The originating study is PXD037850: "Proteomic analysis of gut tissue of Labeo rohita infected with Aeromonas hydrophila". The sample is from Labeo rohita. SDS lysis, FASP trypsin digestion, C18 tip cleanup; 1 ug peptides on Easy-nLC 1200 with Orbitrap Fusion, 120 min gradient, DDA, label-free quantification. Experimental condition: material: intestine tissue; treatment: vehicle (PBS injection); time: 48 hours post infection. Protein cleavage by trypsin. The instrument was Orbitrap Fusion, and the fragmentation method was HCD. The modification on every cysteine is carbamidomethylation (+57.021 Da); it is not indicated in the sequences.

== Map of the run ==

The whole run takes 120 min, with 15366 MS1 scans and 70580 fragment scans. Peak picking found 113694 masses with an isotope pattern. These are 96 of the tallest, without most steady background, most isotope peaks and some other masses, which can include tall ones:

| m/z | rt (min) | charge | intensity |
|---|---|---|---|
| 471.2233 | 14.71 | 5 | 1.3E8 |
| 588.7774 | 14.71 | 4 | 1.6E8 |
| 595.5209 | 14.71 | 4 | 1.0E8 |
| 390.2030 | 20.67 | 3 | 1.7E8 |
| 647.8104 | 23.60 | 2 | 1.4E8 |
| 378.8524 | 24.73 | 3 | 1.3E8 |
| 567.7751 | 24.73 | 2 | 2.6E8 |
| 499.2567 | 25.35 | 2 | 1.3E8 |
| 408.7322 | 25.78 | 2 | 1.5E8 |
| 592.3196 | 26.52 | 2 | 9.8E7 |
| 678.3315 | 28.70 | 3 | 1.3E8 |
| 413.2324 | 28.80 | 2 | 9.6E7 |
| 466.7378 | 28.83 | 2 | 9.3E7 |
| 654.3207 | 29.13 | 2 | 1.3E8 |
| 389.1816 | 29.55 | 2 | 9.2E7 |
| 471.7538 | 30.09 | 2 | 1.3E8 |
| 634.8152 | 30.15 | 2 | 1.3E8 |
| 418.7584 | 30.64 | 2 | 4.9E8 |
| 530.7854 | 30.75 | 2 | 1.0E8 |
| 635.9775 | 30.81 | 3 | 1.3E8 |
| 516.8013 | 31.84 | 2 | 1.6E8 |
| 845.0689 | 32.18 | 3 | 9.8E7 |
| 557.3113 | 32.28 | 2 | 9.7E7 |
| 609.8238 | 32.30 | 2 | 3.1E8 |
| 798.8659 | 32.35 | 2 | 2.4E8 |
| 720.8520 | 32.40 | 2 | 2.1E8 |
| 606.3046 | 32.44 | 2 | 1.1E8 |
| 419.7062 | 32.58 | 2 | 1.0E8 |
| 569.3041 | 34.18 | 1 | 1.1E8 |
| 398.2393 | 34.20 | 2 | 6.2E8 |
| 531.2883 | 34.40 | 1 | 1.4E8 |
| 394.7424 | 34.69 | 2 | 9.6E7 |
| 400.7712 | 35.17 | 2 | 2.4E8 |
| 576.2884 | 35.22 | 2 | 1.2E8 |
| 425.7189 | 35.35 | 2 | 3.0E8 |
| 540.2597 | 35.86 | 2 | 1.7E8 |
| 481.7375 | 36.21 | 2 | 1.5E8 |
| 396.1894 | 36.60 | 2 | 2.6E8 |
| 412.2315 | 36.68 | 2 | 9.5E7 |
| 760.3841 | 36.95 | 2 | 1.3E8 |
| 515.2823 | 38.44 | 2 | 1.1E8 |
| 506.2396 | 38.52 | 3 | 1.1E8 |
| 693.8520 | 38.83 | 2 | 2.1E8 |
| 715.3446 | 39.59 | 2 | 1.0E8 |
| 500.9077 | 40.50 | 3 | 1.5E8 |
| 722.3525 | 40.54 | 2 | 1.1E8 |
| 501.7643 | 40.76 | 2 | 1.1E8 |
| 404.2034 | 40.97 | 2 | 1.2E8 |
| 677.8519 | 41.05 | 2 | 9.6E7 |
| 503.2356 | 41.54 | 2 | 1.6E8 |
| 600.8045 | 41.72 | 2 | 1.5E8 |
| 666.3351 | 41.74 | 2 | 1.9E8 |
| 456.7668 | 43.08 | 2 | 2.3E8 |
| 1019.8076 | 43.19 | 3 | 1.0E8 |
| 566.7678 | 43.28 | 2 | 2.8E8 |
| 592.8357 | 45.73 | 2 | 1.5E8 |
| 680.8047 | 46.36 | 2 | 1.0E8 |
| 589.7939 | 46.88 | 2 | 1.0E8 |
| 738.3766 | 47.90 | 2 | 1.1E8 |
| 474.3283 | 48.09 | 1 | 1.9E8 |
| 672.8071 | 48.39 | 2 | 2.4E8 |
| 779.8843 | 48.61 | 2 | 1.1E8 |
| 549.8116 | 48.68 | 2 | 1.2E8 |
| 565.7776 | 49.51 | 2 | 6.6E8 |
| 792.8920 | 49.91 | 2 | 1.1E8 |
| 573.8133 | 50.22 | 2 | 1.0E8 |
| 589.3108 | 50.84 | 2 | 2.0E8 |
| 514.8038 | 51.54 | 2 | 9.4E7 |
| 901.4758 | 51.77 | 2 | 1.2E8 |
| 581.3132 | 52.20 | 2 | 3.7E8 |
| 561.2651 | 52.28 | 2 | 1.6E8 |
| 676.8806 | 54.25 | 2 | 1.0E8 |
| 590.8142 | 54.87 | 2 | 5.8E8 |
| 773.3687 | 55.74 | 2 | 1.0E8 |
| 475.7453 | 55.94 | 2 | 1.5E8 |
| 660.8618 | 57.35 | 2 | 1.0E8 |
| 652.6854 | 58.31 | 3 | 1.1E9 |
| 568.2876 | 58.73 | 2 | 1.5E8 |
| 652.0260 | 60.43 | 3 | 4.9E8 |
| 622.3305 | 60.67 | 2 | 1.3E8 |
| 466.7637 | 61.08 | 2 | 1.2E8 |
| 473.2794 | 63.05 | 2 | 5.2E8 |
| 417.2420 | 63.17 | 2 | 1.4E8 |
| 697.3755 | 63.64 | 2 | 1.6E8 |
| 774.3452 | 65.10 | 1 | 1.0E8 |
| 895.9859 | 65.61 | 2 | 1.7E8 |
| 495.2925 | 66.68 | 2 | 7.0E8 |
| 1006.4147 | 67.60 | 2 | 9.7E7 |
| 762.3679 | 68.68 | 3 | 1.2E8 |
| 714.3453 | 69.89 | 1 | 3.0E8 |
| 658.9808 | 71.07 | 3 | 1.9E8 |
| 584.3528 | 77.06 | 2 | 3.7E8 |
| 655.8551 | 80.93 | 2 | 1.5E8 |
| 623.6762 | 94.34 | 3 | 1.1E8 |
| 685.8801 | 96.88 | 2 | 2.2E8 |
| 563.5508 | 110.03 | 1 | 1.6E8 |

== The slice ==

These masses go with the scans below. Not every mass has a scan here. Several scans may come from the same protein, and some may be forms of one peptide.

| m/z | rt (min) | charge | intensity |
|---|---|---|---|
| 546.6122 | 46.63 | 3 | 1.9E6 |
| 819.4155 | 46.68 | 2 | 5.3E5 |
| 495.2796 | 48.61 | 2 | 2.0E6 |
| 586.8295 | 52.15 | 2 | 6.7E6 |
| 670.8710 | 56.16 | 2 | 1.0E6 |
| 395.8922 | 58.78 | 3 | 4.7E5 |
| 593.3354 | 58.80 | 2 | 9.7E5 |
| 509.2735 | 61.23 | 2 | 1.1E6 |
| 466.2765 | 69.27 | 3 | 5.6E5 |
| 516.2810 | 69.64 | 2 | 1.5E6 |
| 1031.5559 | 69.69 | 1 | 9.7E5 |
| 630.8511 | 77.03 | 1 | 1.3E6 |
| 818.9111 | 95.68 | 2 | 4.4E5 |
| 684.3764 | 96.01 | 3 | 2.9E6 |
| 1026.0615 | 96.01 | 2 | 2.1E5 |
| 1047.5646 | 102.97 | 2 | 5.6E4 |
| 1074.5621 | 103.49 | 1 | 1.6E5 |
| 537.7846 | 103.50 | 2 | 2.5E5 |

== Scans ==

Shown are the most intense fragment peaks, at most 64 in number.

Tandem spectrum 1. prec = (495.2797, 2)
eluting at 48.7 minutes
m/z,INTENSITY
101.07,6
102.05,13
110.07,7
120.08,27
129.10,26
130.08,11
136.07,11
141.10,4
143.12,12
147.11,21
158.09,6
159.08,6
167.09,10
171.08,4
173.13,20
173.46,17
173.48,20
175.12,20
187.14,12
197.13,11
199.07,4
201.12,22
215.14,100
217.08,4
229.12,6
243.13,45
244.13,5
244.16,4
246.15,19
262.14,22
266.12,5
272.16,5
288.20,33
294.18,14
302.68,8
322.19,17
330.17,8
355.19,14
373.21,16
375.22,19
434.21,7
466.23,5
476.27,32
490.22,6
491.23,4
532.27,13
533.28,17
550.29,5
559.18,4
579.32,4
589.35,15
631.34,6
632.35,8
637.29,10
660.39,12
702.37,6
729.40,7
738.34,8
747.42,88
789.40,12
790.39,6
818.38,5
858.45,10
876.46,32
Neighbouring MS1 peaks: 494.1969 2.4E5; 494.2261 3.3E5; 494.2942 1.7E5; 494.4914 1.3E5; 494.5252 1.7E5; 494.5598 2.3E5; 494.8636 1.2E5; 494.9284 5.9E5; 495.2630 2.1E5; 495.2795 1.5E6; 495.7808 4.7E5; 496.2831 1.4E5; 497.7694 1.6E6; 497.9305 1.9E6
Suggested sequence: LESALTLDK [near certain, 99%]
Peaks accounted for:
102.05 Imm-E
129.10 y1-H2O
130.08 y1-NH3
147.11 y1
159.08 int(SA)
199.07 int(ES-H2O)
201.12 int(LD-CO)
215.14 a2
217.08 int(ES)
229.12 int(LD)
243.13 b2
262.14 y2
322.19 y6-NH3(2+)
330.17 b3
373.21 int(SALT)
375.22 y3
476.27 y4
589.35 y5
660.39 y6
729.40 y7-H2O
747.42 y7
858.45 y8-H2O
876.46 y8

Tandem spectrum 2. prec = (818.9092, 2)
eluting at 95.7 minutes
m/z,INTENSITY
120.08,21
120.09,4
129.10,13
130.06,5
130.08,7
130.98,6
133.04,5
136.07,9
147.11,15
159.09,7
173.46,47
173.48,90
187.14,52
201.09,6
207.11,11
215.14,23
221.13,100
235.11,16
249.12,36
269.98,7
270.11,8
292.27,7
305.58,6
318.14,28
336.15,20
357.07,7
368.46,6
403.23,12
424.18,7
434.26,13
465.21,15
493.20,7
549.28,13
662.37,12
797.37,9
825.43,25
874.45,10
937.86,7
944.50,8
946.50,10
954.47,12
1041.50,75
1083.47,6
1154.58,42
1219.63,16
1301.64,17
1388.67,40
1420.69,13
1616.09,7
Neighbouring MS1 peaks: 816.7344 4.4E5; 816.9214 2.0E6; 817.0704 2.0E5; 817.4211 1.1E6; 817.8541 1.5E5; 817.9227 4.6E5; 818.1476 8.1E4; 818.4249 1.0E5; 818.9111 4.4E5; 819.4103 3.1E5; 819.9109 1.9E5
Suggested sequence: TFSFLSEYLDSSLK [near certain, 99%]
Peaks accounted for:
120.08 Imm-F
129.10 y1-H2O
130.08 y1-NH3
136.07 Imm-Y
147.11 y1
207.11 int(FS-CO)
221.13 a2
235.11 int(FS)
249.12 b2
318.14 b3-H2O
336.15 b3
434.26 y4
465.21 b4-H2O
549.28 y5
662.37 y6
825.43 y7
954.47 y8
1041.50 y9
1154.58 y10
1301.64 y11
1388.67 y12

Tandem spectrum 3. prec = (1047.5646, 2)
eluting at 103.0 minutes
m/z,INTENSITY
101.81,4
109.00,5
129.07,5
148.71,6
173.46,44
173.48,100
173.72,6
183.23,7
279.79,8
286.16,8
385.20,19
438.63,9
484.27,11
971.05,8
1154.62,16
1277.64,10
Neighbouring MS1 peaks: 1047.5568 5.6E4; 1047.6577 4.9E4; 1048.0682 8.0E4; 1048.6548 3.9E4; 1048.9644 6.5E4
Suggested sequence: [Carbamyl]-IDIVDELVTLSGQHSVIGR [long shot, 35%]
Peaks accounted for:
385.20 b3
484.27 b4
1154.62 b10

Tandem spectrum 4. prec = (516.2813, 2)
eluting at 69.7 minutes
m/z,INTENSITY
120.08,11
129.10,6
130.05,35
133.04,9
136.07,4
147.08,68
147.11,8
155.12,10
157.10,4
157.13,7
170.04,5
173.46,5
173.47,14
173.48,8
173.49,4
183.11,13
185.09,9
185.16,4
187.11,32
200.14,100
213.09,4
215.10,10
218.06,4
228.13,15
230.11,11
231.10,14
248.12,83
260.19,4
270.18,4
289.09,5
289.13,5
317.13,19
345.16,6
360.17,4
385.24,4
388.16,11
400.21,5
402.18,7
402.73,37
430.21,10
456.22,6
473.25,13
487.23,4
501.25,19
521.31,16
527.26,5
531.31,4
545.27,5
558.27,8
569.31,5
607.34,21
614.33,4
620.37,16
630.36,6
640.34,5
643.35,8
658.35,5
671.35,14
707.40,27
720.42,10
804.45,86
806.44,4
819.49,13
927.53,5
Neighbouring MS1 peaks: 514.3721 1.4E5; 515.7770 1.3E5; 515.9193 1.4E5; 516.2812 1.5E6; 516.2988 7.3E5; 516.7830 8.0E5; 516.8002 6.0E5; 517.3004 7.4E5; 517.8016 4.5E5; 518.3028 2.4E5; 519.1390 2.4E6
Suggested sequence: LACGVIGITQ [near certain, 99%]
Peaks accounted for:
130.05 y1-NH3
133.04 Imm-C(cam)
147.08 y1
157.13 a2
230.11 y2-H2O
231.10 y2-NH3
248.12 y2
270.18 int(GVI)
289.09 int(ACG)
317.13 int(CGV)
345.16 b3
385.24 int(IGIT)
388.16 int(ACGV)
400.21 y4-H2O
402.18 b4
430.21 int(CGVI)
473.25 a5
501.25 b5
531.31 y5
614.33 b6
643.35 a7
671.35 b7
Probably co-isolated: NLPSVGGFLK, 2+, precursor 516.30. Ions: y1 147.11, b2 228.13, y2 260.19, y5 521.31, y6 620.37, y7 707.40, y8 804.45

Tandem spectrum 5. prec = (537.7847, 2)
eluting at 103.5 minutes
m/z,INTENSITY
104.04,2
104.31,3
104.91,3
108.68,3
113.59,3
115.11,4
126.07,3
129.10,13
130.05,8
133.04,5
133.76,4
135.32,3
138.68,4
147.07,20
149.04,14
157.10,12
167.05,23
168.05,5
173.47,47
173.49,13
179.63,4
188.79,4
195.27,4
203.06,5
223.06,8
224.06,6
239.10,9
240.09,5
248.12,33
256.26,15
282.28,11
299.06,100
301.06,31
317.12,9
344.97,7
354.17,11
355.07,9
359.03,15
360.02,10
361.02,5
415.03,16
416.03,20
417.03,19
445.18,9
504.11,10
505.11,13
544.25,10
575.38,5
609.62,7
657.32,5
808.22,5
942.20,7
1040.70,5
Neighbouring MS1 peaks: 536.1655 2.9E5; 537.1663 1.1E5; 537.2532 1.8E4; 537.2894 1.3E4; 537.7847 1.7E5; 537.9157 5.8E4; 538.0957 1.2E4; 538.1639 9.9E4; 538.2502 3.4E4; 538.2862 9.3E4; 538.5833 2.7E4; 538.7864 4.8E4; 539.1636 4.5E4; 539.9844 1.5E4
Relative to scan 4, the neutral mass is about 43.01 Da heavier. Recurring here: scan 4's y1 and y2. Shifted by that mass: that scan's b4 to 445.18, b5 to 544.25.
Suggested sequence: [Carbamyl]-LACGVIGITQ [very likely, 90%]
Peaks accounted for:
129.10 a1
130.05 y1-NH3
133.04 Imm-C(cam)
147.07 y1
157.10 b1
248.12 y2
445.18 b4
544.25 b5

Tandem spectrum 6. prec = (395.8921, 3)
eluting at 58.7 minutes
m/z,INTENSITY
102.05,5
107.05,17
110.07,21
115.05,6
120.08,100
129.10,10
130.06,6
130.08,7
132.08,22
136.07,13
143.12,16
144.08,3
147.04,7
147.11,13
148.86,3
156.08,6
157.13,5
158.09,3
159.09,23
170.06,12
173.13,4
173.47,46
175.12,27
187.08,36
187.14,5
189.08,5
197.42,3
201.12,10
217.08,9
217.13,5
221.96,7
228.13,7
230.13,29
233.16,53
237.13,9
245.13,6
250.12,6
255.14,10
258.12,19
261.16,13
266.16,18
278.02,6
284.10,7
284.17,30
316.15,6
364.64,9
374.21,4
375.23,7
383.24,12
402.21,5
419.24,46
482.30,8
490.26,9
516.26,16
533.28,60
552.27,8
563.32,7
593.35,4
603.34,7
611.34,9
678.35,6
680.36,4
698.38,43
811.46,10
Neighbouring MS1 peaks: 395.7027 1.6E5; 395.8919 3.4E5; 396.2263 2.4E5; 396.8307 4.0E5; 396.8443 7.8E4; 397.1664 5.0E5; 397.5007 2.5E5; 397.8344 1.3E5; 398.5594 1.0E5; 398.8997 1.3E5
Suggested sequence: GGLFLSEVVHK [near certain, 99%]
Peaks accounted for:
102.05 Imm-E
110.07 Imm-H
115.05 b2
120.08 Imm-F
129.10 y1-H2O
130.08 y1-NH3
147.11 y1
228.13 b3
266.16 y2-H2O
284.17 y2
383.24 y3
482.30 y4
611.34 y5
680.36 y6-H2O
698.38 y6
811.46 y7

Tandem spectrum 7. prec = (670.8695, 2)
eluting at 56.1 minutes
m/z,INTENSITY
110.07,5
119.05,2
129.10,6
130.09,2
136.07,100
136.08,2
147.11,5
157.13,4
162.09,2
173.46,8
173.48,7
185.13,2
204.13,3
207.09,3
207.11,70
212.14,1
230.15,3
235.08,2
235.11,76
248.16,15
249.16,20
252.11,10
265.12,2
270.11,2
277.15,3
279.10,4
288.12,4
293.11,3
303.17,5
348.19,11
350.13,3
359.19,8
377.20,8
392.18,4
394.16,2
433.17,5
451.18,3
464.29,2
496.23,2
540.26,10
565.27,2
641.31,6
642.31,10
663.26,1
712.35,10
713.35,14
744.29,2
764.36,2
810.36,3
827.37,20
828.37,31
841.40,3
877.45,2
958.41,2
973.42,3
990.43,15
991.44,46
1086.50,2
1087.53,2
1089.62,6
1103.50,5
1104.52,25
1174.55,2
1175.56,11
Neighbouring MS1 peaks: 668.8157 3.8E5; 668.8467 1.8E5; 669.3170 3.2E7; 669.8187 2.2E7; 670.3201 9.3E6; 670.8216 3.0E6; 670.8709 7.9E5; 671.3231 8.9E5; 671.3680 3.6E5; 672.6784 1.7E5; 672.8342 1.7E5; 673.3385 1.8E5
Suggested sequence: HNPTNSILFLGK [very likely, 90%]
Peaks accounted for:
110.07 Imm-H
129.10 y1-H2O
130.09 y1-NH3
147.11 y1
204.13 y2
235.08 b2-NH3
252.11 b2
764.36 b7
877.45 b8
1089.62 y10

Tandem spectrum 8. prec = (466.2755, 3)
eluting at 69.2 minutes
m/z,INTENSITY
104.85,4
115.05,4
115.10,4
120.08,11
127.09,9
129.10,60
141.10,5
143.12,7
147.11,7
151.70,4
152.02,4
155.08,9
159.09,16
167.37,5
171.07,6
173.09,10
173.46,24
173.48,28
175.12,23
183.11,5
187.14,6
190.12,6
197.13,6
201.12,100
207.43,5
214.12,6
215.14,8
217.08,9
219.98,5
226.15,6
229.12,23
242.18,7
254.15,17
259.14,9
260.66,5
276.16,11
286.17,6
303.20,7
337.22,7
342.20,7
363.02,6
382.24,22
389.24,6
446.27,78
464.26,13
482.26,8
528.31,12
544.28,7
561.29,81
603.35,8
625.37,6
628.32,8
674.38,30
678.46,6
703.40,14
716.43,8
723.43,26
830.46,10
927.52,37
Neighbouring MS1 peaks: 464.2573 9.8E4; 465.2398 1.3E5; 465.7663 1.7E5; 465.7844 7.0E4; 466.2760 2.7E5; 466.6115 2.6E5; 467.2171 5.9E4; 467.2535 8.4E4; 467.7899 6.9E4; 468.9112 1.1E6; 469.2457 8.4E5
Suggested sequence: DLLKPGVIDGLTR [near certain, 99%]
Peaks accounted for:
127.09 int(PG-CO)
155.08 int(PG)
175.12 y1
187.14 int(LT-CO)
197.13 int(LT-H2O)
201.12 a2
215.14 int(LT)
226.15 int(KP)
229.12 b2
242.18 int(LK)
254.15 int(PGV)
259.14 y2-NH3
276.16 y2
342.20 b3
382.24 int(KPGV)
389.24 y3
446.27 y4
464.26 y9(2+)
482.26 int(PGVID)
528.31 y10(2+)
561.29 y5
674.38 y6
723.43 b7
830.46 y8
927.52 y9

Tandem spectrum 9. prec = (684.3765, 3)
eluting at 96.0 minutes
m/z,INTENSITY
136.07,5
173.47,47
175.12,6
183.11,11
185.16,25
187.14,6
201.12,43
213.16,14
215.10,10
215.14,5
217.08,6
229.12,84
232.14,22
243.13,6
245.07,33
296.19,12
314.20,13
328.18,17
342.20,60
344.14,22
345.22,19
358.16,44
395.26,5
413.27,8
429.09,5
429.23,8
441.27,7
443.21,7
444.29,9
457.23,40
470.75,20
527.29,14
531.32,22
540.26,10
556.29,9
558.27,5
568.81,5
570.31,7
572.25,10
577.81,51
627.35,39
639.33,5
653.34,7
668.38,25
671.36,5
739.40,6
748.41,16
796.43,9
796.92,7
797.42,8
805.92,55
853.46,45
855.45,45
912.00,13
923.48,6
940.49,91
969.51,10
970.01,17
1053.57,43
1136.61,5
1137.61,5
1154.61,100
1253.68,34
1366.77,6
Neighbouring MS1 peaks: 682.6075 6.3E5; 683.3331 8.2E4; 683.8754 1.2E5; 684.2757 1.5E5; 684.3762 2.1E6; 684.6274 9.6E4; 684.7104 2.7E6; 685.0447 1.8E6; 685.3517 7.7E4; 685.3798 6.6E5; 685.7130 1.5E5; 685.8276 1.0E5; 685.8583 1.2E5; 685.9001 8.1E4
Suggested sequence: IDIVDELVTLSGQHSVIGR [near certain, 99%]
Peaks accounted for:
175.12 y1
185.16 int(IV-CO)
187.14 int(TL-CO)
201.12 a2
213.16 int(IV)
215.10 int(VD)
215.14 int(TL)
217.08 int(DE-CO)
229.12 b2
232.14 y2
243.13 int(EL)
245.07 int(DE)
314.20 a3
328.18 int(DIV)
342.20 b3
344.14 int(VDE)
345.22 y3
358.16 int(DEL)
413.27 a4
441.27 b4
443.21 int(DIVD)
444.29 y4
457.23 int(IVDE)
470.75 y9(2+)
527.29 y10(2+)
531.32 y5
556.29 b5
568.81 y11-H2O(2+)
577.81 y11(2+)
627.35 y12(2+)
668.38 y6
739.40 y14-H2O(2+)
748.41 y14(2+)
796.43 y7
796.92 y15-H2O(2+)
797.42 y15-H2O(2+) iso1
805.92 y15(2+)
853.46 y8
855.45 y16(2+)
912.00 y17(2+)
940.49 y9
969.51 y18(2+)
970.01 y18(2+) iso1
1053.57 y10
1136.61 y11-H2O
1137.61 y11-H2O iso1
1154.61 y11
1253.68 y12
1366.77 y13

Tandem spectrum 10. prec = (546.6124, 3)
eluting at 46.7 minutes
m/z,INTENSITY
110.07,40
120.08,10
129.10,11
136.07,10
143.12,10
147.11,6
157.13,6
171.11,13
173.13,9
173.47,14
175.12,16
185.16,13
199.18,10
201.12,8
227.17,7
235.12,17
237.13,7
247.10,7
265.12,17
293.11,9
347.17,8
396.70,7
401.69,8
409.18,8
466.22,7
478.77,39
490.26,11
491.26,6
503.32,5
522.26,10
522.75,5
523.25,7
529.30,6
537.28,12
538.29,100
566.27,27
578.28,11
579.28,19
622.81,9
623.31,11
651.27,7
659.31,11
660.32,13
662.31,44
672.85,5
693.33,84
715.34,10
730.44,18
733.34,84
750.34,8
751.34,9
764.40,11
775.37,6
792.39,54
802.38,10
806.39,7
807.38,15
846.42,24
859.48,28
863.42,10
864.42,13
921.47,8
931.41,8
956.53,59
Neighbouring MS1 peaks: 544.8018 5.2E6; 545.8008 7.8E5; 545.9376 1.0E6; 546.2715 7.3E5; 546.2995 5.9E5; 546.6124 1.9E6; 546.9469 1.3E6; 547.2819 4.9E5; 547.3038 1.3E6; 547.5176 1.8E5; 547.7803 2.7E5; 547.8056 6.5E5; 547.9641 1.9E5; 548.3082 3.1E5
Suggested sequence: HVGDLGNVIAGDNGTAK [near certain, 99%]
Peaks accounted for:
110.07 Imm-H
129.10 y1-H2O
143.12 int(LG-CO)
147.11 y1
171.11 int(LG)
201.12 y2-NH3
237.13 b2
347.17 b7(2+)
396.70 b8(2+)
409.18 b4
490.26 y5
522.26 b5
566.27 b12-NH3(2+)
579.28 b6
660.32 b14(2+)
662.31 y7
693.33 b7
715.34 y8-H2O
733.34 y8
764.40 a8
775.37 b8-NH3
792.39 b8
846.42 y9

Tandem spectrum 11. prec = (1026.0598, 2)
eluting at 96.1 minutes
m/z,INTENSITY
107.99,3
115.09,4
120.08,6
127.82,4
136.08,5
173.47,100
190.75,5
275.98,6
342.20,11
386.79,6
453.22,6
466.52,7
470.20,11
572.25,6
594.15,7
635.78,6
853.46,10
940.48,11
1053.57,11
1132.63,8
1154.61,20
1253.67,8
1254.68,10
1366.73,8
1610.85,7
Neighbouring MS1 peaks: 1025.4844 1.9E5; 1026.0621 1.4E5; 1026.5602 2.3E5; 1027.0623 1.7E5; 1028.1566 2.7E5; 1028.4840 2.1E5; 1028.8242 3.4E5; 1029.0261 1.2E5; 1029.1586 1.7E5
The same neutral mass as scan 9, at another charge and at about the same time. Recurring here: scan 9's b3, y8, y9, y10, y11 and y12.
Suggested sequence: IDIVDELVTLSGQHSVIGR [very likely, 90%]
Peaks accounted for:
342.20 b3
853.46 y8
940.48 y9
1053.57 y10
1154.61 y11
1253.67 y12
1254.68 y12 iso1
1610.85 y15

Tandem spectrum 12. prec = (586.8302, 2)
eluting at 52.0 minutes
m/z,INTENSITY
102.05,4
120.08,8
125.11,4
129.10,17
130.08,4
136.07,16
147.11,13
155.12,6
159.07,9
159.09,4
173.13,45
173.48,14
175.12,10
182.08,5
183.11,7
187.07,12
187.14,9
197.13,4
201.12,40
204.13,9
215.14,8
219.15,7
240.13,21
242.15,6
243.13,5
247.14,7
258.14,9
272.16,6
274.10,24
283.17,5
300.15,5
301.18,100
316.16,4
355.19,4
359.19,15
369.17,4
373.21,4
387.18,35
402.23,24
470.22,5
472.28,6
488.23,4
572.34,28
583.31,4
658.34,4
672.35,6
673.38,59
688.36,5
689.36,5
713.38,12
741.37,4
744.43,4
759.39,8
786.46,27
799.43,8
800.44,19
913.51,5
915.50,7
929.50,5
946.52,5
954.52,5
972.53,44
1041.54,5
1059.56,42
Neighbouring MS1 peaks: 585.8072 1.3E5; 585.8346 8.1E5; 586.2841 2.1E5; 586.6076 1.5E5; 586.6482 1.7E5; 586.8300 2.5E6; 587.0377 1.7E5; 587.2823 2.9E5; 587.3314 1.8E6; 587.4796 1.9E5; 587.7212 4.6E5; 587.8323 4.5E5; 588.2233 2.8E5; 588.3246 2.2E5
Suggested sequence: LSGEITGLTPGK [near certain, 99%]
Peaks accounted for:
102.05 Imm-E
129.10 y1-H2O
130.08 y1-NH3
147.11 y1
159.07 int(TG)
173.13 a2
183.11 b2-H2O
187.07 int(GE)
187.14 int(IT-CO)
197.13 int(IT-H2O)
201.12 b2
204.13 y2
215.14 int(IT)
240.13 b3-H2O
243.13 int(EI)
258.14 b3
274.10 int(SGE)
283.17 y3-H2O
300.15 int(GEI)
301.18 y3
359.19 a4
369.17 b4-H2O
373.21 int(TGLT)
387.18 b4
402.23 y4
572.34 y6
583.31 b6-H2O
658.34 b7
673.38 y7
786.46 y8
915.50 y9
954.52 y10-H2O
972.53 y10
1041.54 y11-H2O
1059.56 y11

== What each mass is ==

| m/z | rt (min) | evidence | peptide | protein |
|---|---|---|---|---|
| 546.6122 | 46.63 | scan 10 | HVGDLGNVIAGDNGTAK | Superoxide dismutase [Cu-Zn] (A0A498LF02) |
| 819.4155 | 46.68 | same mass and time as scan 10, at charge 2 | HVGDLGNVIAGDNGTAK | Superoxide dismutase [Cu-Zn] (A0A498LF02) |
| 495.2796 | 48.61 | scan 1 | LESALTLDK | Leukocyte elastase inhibitor (A0A498NBE7) |
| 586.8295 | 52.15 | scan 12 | LSGEITGLTPGK | Superoxide dismutase [Cu-Zn] (A0A498LF02) |
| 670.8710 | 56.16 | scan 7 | HNPTNSILFLGK | Leukocyte elastase inhibitor (A0A498NBE7) |
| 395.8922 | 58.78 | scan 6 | GGLFLSEVVHK | Leukocyte elastase inhibitor (A0A498NBE7) |
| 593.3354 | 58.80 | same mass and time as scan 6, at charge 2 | GGLFLSEVVHK | Leukocyte elastase inhibitor (A0A498NBE7) |
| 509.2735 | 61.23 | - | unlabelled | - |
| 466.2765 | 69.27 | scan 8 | DLLKPGVIDGLTR | Leukocyte elastase inhibitor (A0A498NBE7) |
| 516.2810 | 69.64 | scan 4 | LACGVIGITQ | Superoxide dismutase [Cu-Zn] (A0A498LF02) |
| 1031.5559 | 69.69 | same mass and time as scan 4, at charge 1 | LACGVIGITQ | Superoxide dismutase [Cu-Zn] (A0A498LF02) |
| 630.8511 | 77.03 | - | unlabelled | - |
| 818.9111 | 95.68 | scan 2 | TFSFLSEYLDSSLK | Leukocyte elastase inhibitor (A0A498NBE7) |
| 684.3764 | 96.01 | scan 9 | IDIVDELVTLSGQHSVIGR | Superoxide dismutase [Cu-Zn] (A0A498LF02) |
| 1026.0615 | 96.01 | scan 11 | IDIVDELVTLSGQHSVIGR | Superoxide dismutase [Cu-Zn] (A0A498LF02) |
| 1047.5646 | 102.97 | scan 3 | [Carbamyl]-IDIVDELVTLSGQHSVIGR (only a guess) | Superoxide dismutase [Cu-Zn] (A0A498LF02), if the peptide is right |
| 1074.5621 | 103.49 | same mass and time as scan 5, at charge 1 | [Carbamyl]-LACGVIGITQ | Superoxide dismutase [Cu-Zn] (A0A498LF02) |
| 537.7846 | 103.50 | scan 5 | [Carbamyl]-LACGVIGITQ | Superoxide dismutase [Cu-Zn] (A0A498LF02) |

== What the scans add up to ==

- Scans 1, 2, 6, 7 and 8: 5 peptides of Leukocyte elastase inhibitor (ROHU_020621, A0A498NBE7). These scans cover residues 97-110, 146-158, 246-254, 312-322 and 364-375 of its 380 residues.
- Scans 4, 5, 9, 10, 11 and 12: 4 peptides of Superoxide dismutase [Cu-Zn] (ROHU_012139, A0A498LF02). These scans cover residues 32-43, 81-116 and 145-154 of its 154 residues. Scan 3 may belong here too.